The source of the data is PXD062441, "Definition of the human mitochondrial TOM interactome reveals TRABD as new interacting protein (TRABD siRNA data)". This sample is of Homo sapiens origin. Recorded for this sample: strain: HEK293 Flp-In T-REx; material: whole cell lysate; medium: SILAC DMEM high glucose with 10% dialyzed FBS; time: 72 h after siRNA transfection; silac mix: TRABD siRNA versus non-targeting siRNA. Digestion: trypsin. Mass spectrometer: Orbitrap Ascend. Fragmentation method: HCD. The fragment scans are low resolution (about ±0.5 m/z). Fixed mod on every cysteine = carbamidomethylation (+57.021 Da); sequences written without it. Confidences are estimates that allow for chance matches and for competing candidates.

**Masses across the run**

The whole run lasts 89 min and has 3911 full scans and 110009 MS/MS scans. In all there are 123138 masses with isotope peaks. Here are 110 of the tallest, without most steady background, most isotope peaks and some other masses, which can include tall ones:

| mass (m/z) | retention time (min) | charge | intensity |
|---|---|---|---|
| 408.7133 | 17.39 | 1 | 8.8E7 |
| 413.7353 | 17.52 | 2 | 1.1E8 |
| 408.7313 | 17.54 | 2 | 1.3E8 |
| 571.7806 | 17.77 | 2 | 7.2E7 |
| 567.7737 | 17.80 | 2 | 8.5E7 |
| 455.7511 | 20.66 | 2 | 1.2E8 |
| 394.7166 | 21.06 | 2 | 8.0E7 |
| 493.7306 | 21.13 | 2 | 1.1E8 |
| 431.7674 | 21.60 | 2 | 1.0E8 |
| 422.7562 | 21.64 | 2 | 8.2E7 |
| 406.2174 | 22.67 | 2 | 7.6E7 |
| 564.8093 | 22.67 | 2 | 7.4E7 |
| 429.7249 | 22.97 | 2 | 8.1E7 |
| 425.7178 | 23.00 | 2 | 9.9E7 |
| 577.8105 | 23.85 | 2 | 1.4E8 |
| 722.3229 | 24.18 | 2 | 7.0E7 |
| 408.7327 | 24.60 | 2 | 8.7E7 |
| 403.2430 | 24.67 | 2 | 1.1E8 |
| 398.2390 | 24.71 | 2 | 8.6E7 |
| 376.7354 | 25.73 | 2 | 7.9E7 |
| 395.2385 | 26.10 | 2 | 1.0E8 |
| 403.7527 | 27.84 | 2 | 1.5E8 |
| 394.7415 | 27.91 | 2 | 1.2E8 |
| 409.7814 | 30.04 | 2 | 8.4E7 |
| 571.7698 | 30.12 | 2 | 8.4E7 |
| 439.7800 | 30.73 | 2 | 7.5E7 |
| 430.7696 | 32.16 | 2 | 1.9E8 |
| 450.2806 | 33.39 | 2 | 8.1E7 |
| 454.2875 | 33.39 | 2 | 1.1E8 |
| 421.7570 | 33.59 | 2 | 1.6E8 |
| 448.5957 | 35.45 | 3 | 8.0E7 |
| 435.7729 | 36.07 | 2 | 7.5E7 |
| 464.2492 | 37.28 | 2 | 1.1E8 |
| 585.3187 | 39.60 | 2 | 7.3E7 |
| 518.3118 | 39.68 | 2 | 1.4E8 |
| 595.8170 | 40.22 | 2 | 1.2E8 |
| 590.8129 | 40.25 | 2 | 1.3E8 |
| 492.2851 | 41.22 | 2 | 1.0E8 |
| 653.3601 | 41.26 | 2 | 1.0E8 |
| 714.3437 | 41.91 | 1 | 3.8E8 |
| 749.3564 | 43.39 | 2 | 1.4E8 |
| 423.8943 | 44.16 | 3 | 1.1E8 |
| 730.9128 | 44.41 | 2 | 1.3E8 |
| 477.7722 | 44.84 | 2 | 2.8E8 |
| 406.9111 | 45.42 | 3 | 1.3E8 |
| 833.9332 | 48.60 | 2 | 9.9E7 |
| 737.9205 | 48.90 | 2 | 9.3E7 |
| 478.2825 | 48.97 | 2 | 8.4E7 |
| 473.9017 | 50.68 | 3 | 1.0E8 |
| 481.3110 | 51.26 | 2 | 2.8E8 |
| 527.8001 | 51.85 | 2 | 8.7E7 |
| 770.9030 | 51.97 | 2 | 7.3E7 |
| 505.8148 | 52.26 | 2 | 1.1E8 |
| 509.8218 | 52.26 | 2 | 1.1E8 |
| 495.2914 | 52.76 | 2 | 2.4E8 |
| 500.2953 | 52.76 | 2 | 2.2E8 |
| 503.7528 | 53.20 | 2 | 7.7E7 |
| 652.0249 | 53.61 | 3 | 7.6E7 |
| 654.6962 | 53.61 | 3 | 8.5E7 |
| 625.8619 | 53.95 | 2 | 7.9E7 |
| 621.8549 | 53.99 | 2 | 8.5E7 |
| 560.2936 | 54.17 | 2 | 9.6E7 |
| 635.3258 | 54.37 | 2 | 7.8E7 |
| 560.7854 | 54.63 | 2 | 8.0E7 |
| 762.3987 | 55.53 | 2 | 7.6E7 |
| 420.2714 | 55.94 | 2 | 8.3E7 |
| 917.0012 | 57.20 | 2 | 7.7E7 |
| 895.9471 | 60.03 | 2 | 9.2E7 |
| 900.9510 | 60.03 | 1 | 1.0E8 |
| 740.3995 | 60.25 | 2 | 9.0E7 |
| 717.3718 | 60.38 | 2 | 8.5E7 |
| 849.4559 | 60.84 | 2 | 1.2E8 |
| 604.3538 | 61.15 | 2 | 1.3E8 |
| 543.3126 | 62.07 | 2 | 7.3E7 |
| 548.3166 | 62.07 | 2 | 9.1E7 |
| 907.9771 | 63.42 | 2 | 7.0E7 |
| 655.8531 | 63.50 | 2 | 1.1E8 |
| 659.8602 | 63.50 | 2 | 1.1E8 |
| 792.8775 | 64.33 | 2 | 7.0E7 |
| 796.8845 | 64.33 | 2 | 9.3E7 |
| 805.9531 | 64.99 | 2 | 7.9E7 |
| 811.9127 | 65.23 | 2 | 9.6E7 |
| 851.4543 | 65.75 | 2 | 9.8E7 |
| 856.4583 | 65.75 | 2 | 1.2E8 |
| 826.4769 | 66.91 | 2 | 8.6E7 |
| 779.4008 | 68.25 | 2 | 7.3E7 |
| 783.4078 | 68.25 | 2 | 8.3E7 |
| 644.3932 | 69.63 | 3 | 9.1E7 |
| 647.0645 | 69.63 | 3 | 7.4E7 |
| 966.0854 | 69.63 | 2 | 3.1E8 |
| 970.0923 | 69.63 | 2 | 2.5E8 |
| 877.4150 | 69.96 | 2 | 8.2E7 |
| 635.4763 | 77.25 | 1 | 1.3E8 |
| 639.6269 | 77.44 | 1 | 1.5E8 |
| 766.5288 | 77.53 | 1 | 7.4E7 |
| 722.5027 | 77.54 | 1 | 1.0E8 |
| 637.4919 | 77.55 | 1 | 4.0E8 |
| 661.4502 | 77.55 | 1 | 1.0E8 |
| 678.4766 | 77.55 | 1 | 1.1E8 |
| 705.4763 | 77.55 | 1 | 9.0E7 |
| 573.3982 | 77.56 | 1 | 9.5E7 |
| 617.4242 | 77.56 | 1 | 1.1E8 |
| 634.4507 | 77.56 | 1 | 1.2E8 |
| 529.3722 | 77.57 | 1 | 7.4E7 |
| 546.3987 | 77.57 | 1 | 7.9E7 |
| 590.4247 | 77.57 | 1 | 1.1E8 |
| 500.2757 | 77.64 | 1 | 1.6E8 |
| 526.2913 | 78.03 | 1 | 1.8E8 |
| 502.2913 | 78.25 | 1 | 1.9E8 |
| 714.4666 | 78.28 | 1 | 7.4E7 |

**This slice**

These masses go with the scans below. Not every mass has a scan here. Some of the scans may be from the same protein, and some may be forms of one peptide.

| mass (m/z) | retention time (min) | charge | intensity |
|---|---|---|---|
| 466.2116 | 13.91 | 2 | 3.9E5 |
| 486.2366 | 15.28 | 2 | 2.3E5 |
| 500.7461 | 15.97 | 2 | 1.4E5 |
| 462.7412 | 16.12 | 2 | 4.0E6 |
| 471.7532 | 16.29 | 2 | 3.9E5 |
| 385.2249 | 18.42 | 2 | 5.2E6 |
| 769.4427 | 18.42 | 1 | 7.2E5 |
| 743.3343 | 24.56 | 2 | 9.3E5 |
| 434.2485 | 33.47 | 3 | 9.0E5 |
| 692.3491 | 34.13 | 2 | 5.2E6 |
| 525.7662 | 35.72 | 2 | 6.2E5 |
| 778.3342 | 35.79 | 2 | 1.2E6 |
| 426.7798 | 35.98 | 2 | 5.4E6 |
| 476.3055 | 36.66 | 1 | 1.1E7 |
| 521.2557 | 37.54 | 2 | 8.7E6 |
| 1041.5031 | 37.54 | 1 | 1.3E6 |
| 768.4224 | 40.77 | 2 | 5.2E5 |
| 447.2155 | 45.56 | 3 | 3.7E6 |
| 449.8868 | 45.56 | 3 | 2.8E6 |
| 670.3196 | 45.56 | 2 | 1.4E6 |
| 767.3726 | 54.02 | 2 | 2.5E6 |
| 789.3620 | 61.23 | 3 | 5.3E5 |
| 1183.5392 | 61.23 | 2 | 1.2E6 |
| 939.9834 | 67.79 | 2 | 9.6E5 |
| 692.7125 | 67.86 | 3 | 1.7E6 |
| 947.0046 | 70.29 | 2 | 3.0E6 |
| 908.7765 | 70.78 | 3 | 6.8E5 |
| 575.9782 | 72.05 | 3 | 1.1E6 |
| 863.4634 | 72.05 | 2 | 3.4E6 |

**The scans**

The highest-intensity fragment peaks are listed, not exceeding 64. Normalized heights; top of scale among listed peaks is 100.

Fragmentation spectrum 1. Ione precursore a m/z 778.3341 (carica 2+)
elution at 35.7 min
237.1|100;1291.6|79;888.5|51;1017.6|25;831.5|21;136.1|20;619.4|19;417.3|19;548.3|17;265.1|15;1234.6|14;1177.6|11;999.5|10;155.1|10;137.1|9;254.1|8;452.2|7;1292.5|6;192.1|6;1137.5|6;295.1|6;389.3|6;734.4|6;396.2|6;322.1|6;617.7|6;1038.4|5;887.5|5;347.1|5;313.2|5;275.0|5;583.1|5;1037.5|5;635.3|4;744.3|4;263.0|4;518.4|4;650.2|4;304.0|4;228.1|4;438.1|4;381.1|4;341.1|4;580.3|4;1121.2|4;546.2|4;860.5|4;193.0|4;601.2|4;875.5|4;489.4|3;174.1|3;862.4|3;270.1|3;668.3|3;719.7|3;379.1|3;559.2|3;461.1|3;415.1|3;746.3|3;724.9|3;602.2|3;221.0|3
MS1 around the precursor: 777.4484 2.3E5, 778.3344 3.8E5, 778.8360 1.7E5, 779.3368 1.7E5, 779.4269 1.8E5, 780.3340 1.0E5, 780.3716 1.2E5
Likeliest peptide: TYGGCEGPDAMYVK(+8.01)
Posterior probability: 0.99
Protein: Elongin-C (ELOC, Q15369)
Fragment matches:
a2: 237.1
y12: 1291.6
y8: 888.5
y9: 1017.6
y7: 831.5
immonium Y: 136.1
y5: 619.4
y3: 417.3
y4: 548.3
b2: 265.1
y11: 1234.6
y10: 1177.6
y9-H2O: 999.5
y1: 155.1
y2: 254.1
y12 13C: 1292.5
y6: 734.4
b3: 322.1
b6-H2O: 650.2
b6: 668.3
b4: 379.1

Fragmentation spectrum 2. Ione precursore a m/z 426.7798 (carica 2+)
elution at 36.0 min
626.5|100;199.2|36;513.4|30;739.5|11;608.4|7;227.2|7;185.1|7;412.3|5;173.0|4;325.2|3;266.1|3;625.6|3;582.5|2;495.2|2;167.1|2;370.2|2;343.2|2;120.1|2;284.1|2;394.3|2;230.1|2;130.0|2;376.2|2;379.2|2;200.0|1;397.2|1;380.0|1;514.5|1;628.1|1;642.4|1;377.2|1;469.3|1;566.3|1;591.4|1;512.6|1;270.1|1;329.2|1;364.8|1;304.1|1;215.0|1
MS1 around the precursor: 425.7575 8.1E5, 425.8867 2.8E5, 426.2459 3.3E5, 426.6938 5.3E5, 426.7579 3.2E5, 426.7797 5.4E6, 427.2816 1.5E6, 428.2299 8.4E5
Likeliest peptide: LIITQVR(+10.01)
Posterior probability: 0.85
Other contenders: LLLTQVR(+10.01) (0.15)
Protein: Leucine-rich PPR motif-containing protein, mitochondrial (LRPPRC, P42704) (or a close relative)
Fragment matches (best match):
y5: 626.5
a2: 199.2
y4: 513.4
y6: 739.5
y5-H2O: 608.4
b2: 227.2
y1: 185.1
y3: 412.3
y4-H2O: 495.2
y1-H2O: 167.1
y6²⁺: 370.2
y4 13C: 514.5

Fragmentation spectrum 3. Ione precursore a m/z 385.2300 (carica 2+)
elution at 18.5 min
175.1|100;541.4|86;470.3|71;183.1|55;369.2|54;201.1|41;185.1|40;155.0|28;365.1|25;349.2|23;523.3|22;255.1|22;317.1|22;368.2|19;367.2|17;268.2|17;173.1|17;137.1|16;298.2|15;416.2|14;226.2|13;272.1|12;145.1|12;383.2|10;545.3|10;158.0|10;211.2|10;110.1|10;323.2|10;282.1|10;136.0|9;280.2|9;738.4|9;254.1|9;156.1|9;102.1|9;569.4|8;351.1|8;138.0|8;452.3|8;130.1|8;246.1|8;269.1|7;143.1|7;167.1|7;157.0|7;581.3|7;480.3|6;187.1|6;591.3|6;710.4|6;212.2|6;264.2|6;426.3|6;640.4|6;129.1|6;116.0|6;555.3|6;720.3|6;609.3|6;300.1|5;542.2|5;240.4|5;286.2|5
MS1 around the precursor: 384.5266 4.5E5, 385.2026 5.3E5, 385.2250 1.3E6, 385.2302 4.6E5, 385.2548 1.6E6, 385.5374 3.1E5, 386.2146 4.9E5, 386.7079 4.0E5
Likeliest peptide: EAVTTLK(+8.01)
Posterior probability: 0.99
Protein: Leucine-rich PPR motif-containing protein, mitochondrial (LRPPRC, P42704)
Fragment matches:
y4: 470.3
b2-H2O: 183.1
y3: 369.2
b2: 201.1
y1: 155.0
y2: 268.2
a2: 173.1
y1-H2O: 137.1
a3: 272.1
b4-H2O: 383.2
b3-H2O: 282.1
a1: 102.1
y5: 569.4
y4-H2O: 452.3
y6: 640.4
b3: 300.1

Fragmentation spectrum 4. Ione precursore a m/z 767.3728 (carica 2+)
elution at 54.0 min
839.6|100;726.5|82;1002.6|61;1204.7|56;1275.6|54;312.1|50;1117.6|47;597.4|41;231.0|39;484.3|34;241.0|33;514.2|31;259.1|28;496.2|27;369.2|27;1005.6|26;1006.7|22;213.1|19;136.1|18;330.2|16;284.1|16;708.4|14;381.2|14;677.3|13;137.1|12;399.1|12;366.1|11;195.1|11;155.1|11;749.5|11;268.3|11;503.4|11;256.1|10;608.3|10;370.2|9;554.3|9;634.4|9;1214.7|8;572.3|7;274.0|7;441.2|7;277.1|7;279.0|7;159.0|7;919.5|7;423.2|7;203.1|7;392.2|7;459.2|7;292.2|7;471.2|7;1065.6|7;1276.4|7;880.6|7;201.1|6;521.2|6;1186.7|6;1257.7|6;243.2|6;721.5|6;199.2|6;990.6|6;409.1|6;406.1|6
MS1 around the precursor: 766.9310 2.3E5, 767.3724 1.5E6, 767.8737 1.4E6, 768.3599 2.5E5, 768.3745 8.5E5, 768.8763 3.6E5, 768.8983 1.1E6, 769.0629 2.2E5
Likeliest peptide: EEASDYLELDTIK(+8.01)
Posterior probability: 0.99
Protein: Endoplasmin (HSP90B1, P14625)
Fragment matches:
y7: 839.6
y6: 726.5
y8: 1002.6
y10: 1204.7
y11: 1275.6
b3-H2O: 312.1
y9: 1117.6
y5: 597.4
a2: 231.0
y4: 484.3
b2-H2O: 241.0
b5-H2O: 514.2
b2: 259.1
y3: 369.2
immonium Y: 136.1
b3: 330.2
y6-H2O: 708.4
b6-H2O: 677.3
b4-H2O: 399.1
y1: 155.1
y2: 268.3
y3 13C: 370.2
b8-H2O: 919.5
y10-H2O: 1186.7
y11-H2O: 1257.7

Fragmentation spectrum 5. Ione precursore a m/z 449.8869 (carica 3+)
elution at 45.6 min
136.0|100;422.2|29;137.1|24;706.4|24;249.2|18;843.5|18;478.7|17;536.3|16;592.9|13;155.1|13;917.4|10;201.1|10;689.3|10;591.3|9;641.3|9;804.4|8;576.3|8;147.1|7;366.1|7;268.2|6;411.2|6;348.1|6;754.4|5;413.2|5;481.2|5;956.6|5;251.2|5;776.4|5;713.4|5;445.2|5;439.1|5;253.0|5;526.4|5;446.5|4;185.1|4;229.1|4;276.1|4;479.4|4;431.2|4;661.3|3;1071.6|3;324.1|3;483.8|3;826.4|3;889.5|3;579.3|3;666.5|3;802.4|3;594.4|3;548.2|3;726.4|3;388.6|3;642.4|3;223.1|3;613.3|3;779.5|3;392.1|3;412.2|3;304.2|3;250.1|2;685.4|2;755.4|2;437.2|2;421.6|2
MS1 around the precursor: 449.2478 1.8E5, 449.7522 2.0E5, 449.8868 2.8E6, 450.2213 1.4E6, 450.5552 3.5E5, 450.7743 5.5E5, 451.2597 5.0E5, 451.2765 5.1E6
Likeliest peptide: YLDLHDCYLK(+8.01)
Posterior probability: 0.99
Protein: Splicing factor 3A subunit 3 (SF3A3, Q12874)
Fragment matches:
immonium Y: 136.0
y6²⁺: 422.2
y5: 706.4
a2: 249.2
y6: 843.5
y7²⁺: 478.7
y8²⁺: 536.3
y9²⁺: 592.9
y1: 155.1
b7: 917.4
y5-NH3: 689.3
y4: 591.3
y2: 268.2
y7: 956.6
y2-NH3: 251.2
y8: 1071.6
y6-NH3: 826.4

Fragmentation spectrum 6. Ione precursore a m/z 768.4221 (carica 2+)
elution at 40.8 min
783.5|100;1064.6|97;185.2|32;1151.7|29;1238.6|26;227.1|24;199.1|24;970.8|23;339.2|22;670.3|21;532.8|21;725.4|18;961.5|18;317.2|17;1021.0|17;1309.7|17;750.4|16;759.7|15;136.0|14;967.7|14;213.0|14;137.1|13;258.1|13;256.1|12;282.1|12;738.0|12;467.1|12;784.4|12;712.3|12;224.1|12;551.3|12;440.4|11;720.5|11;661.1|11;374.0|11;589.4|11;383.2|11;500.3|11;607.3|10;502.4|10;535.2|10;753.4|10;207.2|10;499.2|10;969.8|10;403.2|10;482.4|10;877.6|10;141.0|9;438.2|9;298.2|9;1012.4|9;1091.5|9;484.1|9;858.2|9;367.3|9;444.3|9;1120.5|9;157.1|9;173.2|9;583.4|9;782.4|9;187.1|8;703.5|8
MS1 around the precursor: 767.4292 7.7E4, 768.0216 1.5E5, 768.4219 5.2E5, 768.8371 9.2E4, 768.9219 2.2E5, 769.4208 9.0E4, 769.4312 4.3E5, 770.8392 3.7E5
Likeliest peptide: LLASSPALPSSGAQAR(+10.01)
Posterior probability: 0.99
Protein: G2 and S phase-expressed protein 1 (GTSE1, Q9NYZ3)
Fragment matches:
y8: 783.5
y11: 1064.6
y1: 185.2
y12: 1151.7
y13: 1238.6
b2: 227.1
y14: 1309.7
p-H2O²⁺: 759.7
y10: 967.7
y2: 256.1
y8 13C: 784.4
b8: 753.4
b3: 298.2
b4-H2O or y3-NH3: 367.3
a5: 444.3

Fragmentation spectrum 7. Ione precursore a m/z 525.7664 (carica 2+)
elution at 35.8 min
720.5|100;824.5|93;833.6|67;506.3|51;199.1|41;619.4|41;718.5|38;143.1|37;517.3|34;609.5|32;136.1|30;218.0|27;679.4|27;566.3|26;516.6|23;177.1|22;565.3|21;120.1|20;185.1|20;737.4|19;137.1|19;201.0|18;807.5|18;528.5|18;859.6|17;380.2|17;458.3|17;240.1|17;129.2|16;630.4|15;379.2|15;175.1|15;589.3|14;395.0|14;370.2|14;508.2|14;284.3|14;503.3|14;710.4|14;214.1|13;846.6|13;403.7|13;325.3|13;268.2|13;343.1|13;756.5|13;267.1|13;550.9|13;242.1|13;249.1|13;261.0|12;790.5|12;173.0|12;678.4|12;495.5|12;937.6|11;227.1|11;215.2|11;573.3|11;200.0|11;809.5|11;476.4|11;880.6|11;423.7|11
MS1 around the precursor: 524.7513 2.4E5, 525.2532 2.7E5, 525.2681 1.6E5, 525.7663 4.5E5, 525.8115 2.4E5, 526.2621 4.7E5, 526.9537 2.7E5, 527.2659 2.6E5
Likeliest peptide: GCLTLYTGR(+10.01)
Posterior probability: 0.99
Protein: SOSS complex subunit B1 (NABP2, Q9BQ15) (or a close relative)
Fragment matches:
y6: 720.5
y7: 833.6
y4: 506.3
y5: 619.4
immonium Y: 136.1
b2: 218.0
p-H2O²⁺: 516.6
y1: 185.1
y3-H2O: 325.3
y3: 343.1
y2: 242.1
b7: 809.5

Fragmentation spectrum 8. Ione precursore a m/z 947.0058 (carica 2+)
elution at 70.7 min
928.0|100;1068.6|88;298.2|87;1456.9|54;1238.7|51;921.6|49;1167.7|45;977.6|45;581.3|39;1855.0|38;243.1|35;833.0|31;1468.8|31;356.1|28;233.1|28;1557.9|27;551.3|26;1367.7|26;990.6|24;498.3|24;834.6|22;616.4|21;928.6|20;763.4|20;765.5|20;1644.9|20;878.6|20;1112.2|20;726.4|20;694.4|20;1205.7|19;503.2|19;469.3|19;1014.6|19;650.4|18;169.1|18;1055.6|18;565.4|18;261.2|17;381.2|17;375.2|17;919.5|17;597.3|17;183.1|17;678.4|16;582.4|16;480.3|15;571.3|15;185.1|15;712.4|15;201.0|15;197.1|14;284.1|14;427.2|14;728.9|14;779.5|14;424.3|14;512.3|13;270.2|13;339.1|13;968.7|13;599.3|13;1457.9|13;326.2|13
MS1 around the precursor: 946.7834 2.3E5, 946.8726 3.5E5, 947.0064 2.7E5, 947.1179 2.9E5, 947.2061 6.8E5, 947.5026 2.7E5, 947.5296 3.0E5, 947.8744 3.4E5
Likeliest peptide: DLPVTEAVFSALVTGHAR(+10.01)
Posterior probability: 0.99
Protein: Leucine-rich PPR motif-containing protein, mitochondrial (LRPPRC, P42704)
Fragment matches:
y10: 1068.6
a3: 298.2
y12: 1238.7
y9: 921.6
y11: 1167.7
y16²⁺: 833.0
y14: 1468.8
y5: 551.3
y13: 1367.7
a5: 498.3
y8: 834.6
y7: 763.4
b7: 726.4
y6: 650.4
y3-H2O: 375.2
y1: 185.1
a2: 201.0
b3: 326.2

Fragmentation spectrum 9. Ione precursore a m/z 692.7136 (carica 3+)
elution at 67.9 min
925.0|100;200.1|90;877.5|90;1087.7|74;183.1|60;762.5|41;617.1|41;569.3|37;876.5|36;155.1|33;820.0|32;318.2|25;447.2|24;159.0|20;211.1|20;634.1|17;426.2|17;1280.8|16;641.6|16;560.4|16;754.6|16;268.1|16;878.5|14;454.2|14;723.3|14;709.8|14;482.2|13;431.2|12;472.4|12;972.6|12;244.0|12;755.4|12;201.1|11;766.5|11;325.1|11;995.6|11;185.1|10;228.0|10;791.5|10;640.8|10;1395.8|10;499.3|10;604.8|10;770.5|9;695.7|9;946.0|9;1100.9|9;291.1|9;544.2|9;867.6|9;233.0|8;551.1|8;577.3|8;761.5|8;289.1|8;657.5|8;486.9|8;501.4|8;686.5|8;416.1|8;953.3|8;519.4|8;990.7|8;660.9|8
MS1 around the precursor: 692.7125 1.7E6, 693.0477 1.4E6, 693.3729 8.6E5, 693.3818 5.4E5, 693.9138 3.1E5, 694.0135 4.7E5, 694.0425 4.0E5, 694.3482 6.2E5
Likeliest peptide: NLPLGWDGK(+8.01)PIPYWLYK(+8.01)
Posterior probability: 0.99
Protein: Splicing factor 3A subunit 3 (SF3A3, Q12874)
Fragment matches:
y15²⁺: 925.0
a2: 200.1
y6: 877.5
y8: 1087.7
y5-H2O: 762.5
y15³⁺: 617.1
y14²⁺: 876.5
y1: 155.1
y13²⁺: 820.0
y2: 318.2
immonium W: 159.0
b2-NH3: 211.1
y10: 1280.8
y6 13C: 878.5
y3: 431.2
y7-H2O or y16-H2O²⁺: 972.6
b3: 325.1
b2: 228.0
y12²⁺: 791.5
y11: 1395.8
b10²⁺ or y8²⁺: 544.2
y14-H2O²⁺: 867.6
b16-NH3²⁺: 953.3
y7: 990.7

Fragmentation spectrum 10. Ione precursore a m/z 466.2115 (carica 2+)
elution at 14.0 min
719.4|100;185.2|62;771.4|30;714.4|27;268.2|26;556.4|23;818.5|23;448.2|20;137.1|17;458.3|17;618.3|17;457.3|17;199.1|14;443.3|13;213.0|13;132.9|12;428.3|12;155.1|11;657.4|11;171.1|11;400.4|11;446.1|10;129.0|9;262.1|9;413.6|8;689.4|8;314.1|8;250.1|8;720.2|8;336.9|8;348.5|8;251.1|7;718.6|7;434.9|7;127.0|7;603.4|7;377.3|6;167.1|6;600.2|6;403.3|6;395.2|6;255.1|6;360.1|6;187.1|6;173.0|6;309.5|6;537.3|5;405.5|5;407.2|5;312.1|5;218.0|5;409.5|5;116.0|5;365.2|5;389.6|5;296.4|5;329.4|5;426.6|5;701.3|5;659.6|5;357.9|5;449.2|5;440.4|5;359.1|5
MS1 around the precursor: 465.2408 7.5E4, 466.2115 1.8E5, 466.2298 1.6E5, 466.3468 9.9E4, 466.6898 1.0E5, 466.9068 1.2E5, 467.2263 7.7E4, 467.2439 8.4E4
Likeliest peptide: CGGTLEER(+10.01)
Posterior probability: 0.99
Protein: Splicing factor 3A subunit 3 (SF3A3, Q12874)
Fragment matches:
a7: 719.4
y1: 185.2
y7: 771.4
y6: 714.4
y4: 556.4
b6: 618.3
p-H2O²⁺: 457.3
y3: 443.3
a1: 132.9
y5: 657.4
y2: 314.1
b6-H2O: 600.2

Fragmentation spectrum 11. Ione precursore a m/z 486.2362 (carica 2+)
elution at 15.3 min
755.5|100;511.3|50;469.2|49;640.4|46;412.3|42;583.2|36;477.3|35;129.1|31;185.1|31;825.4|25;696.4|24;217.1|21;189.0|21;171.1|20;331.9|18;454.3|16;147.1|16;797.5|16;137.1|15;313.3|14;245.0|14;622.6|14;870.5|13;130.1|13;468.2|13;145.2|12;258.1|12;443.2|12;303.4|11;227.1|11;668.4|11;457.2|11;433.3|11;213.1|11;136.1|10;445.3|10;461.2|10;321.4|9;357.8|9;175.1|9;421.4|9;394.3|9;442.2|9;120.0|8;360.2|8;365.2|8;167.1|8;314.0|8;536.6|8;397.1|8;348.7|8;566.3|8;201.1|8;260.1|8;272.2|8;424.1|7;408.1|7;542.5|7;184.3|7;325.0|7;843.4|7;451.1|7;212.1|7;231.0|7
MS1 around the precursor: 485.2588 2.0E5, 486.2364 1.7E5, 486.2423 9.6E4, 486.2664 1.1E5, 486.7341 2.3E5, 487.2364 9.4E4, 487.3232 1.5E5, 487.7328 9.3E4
Likeliest peptide: TDDEVVQR(+10.01)
Posterior probability: 0.99
Protein: Endoplasmin (HSP90B1, P14625)
Fragment matches:
y6: 755.5
y4: 511.3
y5: 640.4
y3: 412.3
p-H2O²⁺: 477.3
y1: 185.1
b2: 217.1
y2: 313.3
y7: 870.5
b4-H2O: 443.2
b4: 461.2
y3-H2O: 394.3
y1-H2O: 167.1
b3-H2O: 314.0

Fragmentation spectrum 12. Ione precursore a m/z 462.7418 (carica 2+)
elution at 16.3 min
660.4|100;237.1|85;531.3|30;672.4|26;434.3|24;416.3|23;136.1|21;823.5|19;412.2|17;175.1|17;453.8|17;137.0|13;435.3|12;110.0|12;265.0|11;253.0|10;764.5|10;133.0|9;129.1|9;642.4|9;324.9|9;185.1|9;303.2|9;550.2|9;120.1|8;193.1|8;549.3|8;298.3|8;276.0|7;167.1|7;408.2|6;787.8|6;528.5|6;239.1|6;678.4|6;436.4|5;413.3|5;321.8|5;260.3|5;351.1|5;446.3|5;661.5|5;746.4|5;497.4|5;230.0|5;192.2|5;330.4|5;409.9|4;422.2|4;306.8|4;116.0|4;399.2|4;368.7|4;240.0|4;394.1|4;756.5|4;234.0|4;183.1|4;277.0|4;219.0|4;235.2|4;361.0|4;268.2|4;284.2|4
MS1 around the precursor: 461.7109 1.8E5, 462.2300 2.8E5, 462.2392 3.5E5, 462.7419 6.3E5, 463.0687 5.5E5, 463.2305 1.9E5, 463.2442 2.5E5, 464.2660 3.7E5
Likeliest peptide: TYEDLKR
Posterior probability: 0.99
Protein: Splicing factor 3A subunit 3 (SF3A3, Q12874)
Fragment matches:
y5: 660.4
a2: 237.1
y4: 531.3
y3: 416.3
immonium Y: 136.1
y6: 823.5
y6²⁺: 412.2
y1: 175.1
p-H2O²⁺: 453.8
b2: 265.0
y5-H2O: 642.4
y2: 303.2
y5 13C: 661.5
b3: 394.1

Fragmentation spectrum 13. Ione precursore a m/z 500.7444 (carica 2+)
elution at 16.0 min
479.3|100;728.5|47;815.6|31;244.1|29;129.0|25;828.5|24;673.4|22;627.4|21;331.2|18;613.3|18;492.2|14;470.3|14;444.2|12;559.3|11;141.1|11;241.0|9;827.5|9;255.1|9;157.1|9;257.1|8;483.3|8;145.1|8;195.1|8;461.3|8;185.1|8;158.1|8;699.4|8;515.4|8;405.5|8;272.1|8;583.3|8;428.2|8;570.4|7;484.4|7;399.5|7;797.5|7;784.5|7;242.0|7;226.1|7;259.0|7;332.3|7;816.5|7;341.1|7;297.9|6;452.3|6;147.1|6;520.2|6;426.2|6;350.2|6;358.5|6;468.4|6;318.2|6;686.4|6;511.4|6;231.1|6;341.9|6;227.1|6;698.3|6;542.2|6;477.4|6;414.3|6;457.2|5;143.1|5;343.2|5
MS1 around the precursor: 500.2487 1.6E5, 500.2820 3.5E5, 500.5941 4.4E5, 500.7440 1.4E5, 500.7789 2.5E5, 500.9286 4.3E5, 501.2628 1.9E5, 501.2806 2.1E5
Likeliest peptide: TASQGQWGR(+10.01)
Posterior probability: 0.55
Protein: 7-dehydrocholesterol reductase (DHCR7, Q9UBM7), if the peptide is right
Fragment matches:
y7: 828.5
y5: 613.3
a2: 145.1
y1: 185.1

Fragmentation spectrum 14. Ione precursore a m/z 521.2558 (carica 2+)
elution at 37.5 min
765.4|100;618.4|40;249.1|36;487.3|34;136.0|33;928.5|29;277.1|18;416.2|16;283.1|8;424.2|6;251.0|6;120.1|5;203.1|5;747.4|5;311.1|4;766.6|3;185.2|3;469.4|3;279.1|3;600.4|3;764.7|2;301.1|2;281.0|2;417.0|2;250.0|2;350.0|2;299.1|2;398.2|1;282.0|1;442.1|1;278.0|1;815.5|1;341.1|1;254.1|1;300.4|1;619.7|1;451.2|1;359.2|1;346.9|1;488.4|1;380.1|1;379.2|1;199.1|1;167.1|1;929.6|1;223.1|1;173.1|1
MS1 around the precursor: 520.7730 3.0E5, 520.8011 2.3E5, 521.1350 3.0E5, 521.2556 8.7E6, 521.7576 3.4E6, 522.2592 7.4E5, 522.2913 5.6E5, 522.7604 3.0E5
Likeliest peptide: IYFMAGSSR(+10.01)
Posterior probability: 0.99
Protein: Endoplasmin (HSP90B1, P14625)
Fragment matches:
y7: 765.4
y6: 618.4
a2: 249.1
y5: 487.3
immonium Y: 136.0
y8: 928.5
b2: 277.1
y4: 416.2
b3: 424.2
immonium F: 120.1
y7-H2O: 747.4
y7 13C: 766.6
y1: 185.2
y5-H2O: 469.4
y6-H2O: 600.4
y4 13C: 417.0
y5 13C: 488.4
y8 13C: 929.6

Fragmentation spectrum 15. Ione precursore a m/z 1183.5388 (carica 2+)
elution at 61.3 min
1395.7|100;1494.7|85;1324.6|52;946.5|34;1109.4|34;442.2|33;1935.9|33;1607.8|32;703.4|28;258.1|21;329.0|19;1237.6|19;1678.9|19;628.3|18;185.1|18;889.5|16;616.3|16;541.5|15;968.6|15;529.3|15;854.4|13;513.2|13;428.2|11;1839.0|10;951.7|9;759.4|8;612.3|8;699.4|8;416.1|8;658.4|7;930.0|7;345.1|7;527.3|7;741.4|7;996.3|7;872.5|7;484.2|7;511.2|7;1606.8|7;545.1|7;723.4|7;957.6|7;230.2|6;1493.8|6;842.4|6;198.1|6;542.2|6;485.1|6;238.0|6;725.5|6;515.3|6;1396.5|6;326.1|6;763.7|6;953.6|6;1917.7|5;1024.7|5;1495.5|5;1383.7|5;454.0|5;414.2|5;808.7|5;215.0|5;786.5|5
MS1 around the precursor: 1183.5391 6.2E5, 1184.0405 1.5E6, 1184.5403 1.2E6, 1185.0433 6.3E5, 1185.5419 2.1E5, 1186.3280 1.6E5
Likeliest peptide: LTESPCALVASQYGWSGNMER(+10.01)
Posterior probability: 0.99
Protein: Endoplasmin (HSP90B1, P14625)
Fragment matches:
y12: 1395.7
y13: 1494.7
y11: 1324.6
y8: 946.5
y9: 1109.4
y17: 1935.9
y14: 1607.8
y6: 703.4
y10: 1237.6
y15: 1678.9
y1: 185.1
y7: 889.5
y5: 616.3
y17²⁺: 968.6
b8-H2O: 854.4
y3-NH3: 428.2
y16: 1839.0
b7: 759.4
b7-H2O: 741.4
b8: 872.5
y12 13C: 1396.5
b9-H2O: 953.6
b10-H2O: 1024.7

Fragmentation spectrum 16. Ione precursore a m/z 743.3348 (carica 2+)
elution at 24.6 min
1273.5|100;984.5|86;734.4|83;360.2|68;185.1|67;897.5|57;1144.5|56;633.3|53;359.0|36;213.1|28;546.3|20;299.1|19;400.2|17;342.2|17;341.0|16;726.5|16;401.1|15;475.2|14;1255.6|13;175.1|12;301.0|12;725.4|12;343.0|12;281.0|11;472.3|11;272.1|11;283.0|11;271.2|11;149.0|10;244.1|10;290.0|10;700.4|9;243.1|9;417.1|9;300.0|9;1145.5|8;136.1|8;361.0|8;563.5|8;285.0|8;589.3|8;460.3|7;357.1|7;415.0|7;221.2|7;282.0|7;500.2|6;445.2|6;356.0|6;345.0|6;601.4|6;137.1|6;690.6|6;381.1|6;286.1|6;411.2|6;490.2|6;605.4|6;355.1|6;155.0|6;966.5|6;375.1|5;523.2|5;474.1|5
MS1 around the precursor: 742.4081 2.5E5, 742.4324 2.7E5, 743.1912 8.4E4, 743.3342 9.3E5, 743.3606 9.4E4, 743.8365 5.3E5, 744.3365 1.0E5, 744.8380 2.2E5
Likeliest peptide: VIECSYTSADGQR
Posterior probability: 0.99
Protein: 7-dehydrocholesterol reductase (DHCR7, Q9UBM7)
Fragment matches:
y11: 1273.5
y9: 984.5
y3: 360.2
a2: 185.1
y8: 897.5
y10: 1144.5
y6: 633.3
b2: 213.1
y5: 546.3
b3: 342.2
y4: 475.2
y11-H2O: 1255.6
y1: 175.1
y10 13C: 1145.5
immonium Y: 136.1
y3 13C: 361.0
b5: 589.3
y9-H2O: 966.5
a4: 474.1

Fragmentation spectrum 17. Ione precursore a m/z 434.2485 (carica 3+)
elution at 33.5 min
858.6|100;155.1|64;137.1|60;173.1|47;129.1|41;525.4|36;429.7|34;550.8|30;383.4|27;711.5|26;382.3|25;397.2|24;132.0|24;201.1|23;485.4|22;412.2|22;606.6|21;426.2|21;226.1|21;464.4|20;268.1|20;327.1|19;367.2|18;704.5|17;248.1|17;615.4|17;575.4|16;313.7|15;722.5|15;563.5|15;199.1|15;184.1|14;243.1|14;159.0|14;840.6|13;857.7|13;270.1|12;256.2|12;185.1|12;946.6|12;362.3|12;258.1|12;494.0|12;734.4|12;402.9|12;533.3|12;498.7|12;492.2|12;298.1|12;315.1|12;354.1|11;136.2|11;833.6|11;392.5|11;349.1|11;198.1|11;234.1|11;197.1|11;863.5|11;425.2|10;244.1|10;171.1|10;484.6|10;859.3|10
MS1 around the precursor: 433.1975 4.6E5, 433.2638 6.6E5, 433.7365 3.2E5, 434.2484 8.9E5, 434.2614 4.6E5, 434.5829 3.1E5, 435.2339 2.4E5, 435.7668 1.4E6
Likeliest peptide: AENQPIR(+10.01)DVLK(+8.01)
Posterior probability: 0.99
Protein: Leucine-rich PPR motif-containing protein, mitochondrial (LRPPRC, P42704)
Fragment matches:
y7: 858.6
y1: 155.1
y1-H2O: 137.1
a2: 173.1
y7²⁺: 429.7
y9²⁺: 550.8
b2: 201.1
b4-NH3: 426.2
y4-H2O: 464.4
y2: 268.1
b6²⁺: 327.1
y3: 367.2
y10²⁺: 615.4
y8²⁺: 494.0
b3-NH3: 298.1
b3: 315.1
b4-H2O: 425.2

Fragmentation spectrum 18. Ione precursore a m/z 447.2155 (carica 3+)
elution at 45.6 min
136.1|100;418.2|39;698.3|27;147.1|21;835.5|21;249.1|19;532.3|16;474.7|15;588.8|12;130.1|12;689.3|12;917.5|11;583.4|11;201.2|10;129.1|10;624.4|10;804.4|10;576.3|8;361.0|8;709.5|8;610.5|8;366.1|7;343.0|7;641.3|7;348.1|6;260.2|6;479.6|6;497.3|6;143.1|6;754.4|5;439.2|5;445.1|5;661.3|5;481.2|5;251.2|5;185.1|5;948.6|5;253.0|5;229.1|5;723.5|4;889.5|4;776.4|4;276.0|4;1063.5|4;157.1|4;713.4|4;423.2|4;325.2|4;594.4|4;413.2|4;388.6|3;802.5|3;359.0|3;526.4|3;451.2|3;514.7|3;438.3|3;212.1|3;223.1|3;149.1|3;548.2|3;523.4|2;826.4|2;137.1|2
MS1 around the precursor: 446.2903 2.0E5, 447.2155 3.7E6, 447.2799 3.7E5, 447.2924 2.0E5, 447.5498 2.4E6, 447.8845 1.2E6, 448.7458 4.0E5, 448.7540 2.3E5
Against scan 5, the neutral mass is about 8.01 Da lighter. Shared peaks include that scan's b7. Shifted by that mass, divided by the ion's charge: scan 5's y1 to 147.1, y4 to 583.4, y5 to 698.3, y6 to 835.5, y6²⁺ to 418.2.
Likeliest peptide: YLDLHDCYLK
Posterior probability: 0.99
Protein: Splicing factor 3A subunit 3 (SF3A3, Q12874)
Fragment matches:
immonium Y: 136.1
y6²⁺: 418.2
y5: 698.3
y1: 147.1
y6: 835.5
a2: 249.1
y8²⁺: 532.3
y7²⁺: 474.7
y9²⁺: 588.8
y1-NH3 or b2-H2O²⁺: 130.1
b7: 917.5
y4: 583.4
y1-H2O: 129.1
b5-H2O: 624.4
y7: 948.6
y8: 1063.5
y3: 423.2

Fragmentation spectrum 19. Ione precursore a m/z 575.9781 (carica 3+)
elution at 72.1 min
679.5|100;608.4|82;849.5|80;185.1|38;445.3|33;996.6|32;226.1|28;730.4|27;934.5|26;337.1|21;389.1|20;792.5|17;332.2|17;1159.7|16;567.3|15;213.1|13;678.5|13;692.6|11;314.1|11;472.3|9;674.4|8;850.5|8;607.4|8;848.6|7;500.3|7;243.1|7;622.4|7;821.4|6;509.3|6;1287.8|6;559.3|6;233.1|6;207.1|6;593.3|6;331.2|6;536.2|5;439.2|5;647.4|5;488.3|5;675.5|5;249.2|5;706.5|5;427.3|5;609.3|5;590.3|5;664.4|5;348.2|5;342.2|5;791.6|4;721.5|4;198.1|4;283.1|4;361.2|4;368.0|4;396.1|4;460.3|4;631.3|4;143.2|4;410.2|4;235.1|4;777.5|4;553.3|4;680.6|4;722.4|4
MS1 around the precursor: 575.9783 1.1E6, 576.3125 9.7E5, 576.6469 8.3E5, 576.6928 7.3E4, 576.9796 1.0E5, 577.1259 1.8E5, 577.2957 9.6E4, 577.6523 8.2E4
Likeliest peptide: VIEPQYFGLAYLFR(+10.01)
Posterior probability: 0.99
Protein: Leucine-rich PPR motif-containing protein, mitochondrial (LRPPRC, P42704)
Fragment matches:
y5: 679.5
y4: 608.4
y7: 849.5
y1: 185.1
y3: 445.3
y8: 996.6
b6: 730.4
b8: 934.5
y6: 792.5
y2: 332.2
y9: 1159.7
b5: 567.3
b2: 213.1
y11²⁺: 692.6
a3 or y2-H2O: 314.1
y7 13C: 850.5
y10: 1287.8
y3-H2O: 427.3
y4 13C: 609.3
b3: 342.2
y5 13C: 680.6

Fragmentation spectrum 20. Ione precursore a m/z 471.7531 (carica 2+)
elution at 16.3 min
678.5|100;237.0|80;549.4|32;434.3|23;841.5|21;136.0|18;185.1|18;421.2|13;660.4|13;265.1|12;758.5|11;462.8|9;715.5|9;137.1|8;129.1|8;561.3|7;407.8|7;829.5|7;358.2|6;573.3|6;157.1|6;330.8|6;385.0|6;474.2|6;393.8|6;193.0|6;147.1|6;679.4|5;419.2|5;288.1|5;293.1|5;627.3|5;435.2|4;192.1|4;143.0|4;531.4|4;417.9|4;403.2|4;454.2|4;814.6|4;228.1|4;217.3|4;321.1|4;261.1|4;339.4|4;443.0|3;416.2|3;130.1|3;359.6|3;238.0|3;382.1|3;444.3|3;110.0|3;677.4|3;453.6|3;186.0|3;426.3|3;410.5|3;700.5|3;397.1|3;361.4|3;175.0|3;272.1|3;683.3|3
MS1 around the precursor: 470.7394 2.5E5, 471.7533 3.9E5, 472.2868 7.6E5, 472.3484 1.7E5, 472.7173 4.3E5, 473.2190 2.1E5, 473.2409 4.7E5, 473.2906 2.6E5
Against scan 12, this peptide measures about 18.02 Da heavier. The peaks in common include scan 12's b2. Moved by the same mass, divided by the ion's charge: that scan's y3 to 434.3, y4 to 549.4, y5 to 678.5, y6 to 841.5, y6²⁺ to 421.2.
Likeliest peptide: TYEDLK(+8.01)R(+10.01)
Posterior probability: 0.99
Protein: Splicing factor 3A subunit 3 (SF3A3, Q12874)
Fragment matches:
y5: 678.5
a2: 237.0
y4: 549.4
y3: 434.3
y6: 841.5
immonium Y: 136.0
y1: 185.1
y6²⁺: 421.2
y5-H2O: 660.4
b2: 265.1
b6: 758.5
p-H2O²⁺: 462.8
y5 13C: 679.4
y3 13C: 435.2
y4-H2O: 531.4

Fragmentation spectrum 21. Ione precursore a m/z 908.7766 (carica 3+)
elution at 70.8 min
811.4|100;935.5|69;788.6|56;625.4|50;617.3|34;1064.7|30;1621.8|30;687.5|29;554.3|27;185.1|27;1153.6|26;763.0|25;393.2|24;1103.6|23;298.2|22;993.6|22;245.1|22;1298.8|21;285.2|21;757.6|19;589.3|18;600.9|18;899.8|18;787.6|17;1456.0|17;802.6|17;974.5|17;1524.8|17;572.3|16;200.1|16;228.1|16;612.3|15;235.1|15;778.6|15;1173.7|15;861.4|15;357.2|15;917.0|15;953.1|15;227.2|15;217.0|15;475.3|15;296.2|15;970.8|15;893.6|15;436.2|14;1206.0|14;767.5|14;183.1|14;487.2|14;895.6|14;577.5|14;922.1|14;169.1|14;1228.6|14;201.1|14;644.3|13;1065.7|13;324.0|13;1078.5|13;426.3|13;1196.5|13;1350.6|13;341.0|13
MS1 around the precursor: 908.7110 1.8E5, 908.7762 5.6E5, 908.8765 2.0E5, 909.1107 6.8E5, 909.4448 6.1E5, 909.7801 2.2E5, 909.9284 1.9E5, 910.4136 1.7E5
Likeliest peptide: YAGEPVPFIEPPESFEFYAQQLR(+10.01)
Posterior probability: 0.99
Protein: Leucine-rich PPR motif-containing protein, mitochondrial (LRPPRC, P42704)
Fragment matches:
y13²⁺: 811.4
y7: 935.5
y6: 788.6
y5: 625.4
b6: 617.3
y8: 1064.7
y13: 1621.8
y4: 554.3
y1: 185.1
y12²⁺: 763.0
a4: 393.2
b10: 1103.6
y2: 298.2
y10: 1298.8
b14²⁺: 757.6
a6: 589.3
b11²⁺: 600.9
y13-H2O²⁺: 802.6
b9: 974.5
y12: 1524.8
b2: 235.1
b8: 861.4
b2-H2O: 217.0
b16²⁺: 895.6
y8 13C: 1065.7
y3: 426.3

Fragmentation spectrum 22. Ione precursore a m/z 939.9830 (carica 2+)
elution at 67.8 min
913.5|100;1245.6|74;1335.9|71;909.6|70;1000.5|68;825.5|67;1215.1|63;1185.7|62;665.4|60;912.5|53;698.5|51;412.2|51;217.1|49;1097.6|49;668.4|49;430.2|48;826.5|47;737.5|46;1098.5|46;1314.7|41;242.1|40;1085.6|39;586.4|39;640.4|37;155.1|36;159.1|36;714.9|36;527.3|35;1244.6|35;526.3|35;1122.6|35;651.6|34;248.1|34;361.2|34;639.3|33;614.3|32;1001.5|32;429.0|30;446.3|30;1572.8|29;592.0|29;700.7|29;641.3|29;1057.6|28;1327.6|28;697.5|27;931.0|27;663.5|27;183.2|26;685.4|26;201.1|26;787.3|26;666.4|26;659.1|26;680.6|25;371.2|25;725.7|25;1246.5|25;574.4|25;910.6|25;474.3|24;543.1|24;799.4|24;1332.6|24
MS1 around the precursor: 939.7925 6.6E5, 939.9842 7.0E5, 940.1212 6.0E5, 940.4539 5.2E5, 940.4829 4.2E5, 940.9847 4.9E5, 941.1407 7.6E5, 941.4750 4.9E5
Likeliest peptide: EAVEK(+8.01)EFEPLLNWMK(+8.01)
Posterior probability: 0.99
Protein: Endoplasmin (HSP90B1, P14625)
Fragment matches:
y7: 909.6
y9: 1185.7
y10: 1314.7
y4: 586.4
y1: 155.1
immonium W: 159.1
p-H2O²⁺: 931.0
b2-H2O: 183.2
b2: 201.1
y7 13C: 910.6

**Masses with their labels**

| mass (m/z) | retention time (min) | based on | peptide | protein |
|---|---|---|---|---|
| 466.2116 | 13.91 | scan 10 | CGGTLEER(+10.01) | SF3A3 |
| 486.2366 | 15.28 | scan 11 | TDDEVVQR(+10.01) | HSP90B1 |
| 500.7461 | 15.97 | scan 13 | TASQGQWGR(+10.01) (uncertain) | DHCR7, if the peptide is right |
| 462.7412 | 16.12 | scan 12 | TYEDLKR | SF3A3 |
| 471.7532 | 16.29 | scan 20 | TYEDLK(+8.01)R(+10.01) | SF3A3 |
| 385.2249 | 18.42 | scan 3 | EAVTTLK(+8.01) | LRPPRC |
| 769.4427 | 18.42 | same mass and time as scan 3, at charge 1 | EAVTTLK(+8.01) | LRPPRC |
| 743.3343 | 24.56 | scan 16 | VIECSYTSADGQR | DHCR7 |
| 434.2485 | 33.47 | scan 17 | AENQPIR(+10.01)DVLK(+8.01) | LRPPRC |
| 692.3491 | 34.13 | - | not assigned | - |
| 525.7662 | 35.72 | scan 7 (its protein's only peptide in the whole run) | GCLTLYTGR(+10.01) | NABP2 (or a close relative) (rests on one peptide) |
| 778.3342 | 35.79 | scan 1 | TYGGCEGPDAMYVK(+8.01) | ELOC |
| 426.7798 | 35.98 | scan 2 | LIITQVR(+10.01) | LRPPRC (or a close relative) |
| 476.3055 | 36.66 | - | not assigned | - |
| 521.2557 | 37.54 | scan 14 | IYFMAGSSR(+10.01) | HSP90B1 |
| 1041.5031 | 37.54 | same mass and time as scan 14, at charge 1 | IYFMAGSSR(+10.01) | HSP90B1 |
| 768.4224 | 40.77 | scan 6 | LLASSPALPSSGAQAR(+10.01) | GTSE1 |
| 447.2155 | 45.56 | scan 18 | YLDLHDCYLK | SF3A3 |
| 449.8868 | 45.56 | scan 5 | YLDLHDCYLK(+8.01) | SF3A3 |
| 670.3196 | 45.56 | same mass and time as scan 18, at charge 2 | YLDLHDCYLK | SF3A3 |
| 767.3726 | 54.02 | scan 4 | EEASDYLELDTIK(+8.01) | HSP90B1 |
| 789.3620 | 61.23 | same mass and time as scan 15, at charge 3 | LTESPCALVASQYGWSGNMER(+10.01) | HSP90B1 |
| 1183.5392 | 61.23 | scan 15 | LTESPCALVASQYGWSGNMER(+10.01) | HSP90B1 |
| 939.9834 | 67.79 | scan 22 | EAVEK(+8.01)EFEPLLNWMK(+8.01) | HSP90B1 |
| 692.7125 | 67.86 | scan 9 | NLPLGWDGK(+8.01)PIPYWLYK(+8.01) | SF3A3 |
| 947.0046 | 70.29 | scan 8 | DLPVTEAVFSALVTGHAR(+10.01) | LRPPRC |
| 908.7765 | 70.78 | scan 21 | YAGEPVPFIEPPESFEFYAQQLR(+10.01) | LRPPRC |
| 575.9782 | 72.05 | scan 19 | VIEPQYFGLAYLFR(+10.01) | LRPPRC |
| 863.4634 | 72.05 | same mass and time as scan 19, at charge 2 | VIEPQYFGLAYLFR(+10.01) | LRPPRC |

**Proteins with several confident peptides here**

- Scans 2, 3, 8, 17, 19 and 21: 6 peptides of Leucine-rich PPR motif-containing protein, mitochondrial (LRPPRC, P42704). These scans cover residues 227-244, 673-683, 1110-1116, 1122-1128, 1210-1223 and 1365-1387 of its 1394 residues. 1 of the peptides could also come from a close relative.
- Scans 4, 11, 14, 15 and 22: 5 peptides of Endoplasmin (HSP90B1, P14625). These scans cover residues 44-51, 253-265, 538-546, 609-623 and 640-660 of its 803 residues.
- Scans 5, 9, 10, 12, 18 and 20: 4 peptides of Splicing factor 3A subunit 3 (SF3A3, Q12874). These scans cover residues 139-148, 274-281, 382-398 and 491-497 of its 501 residues.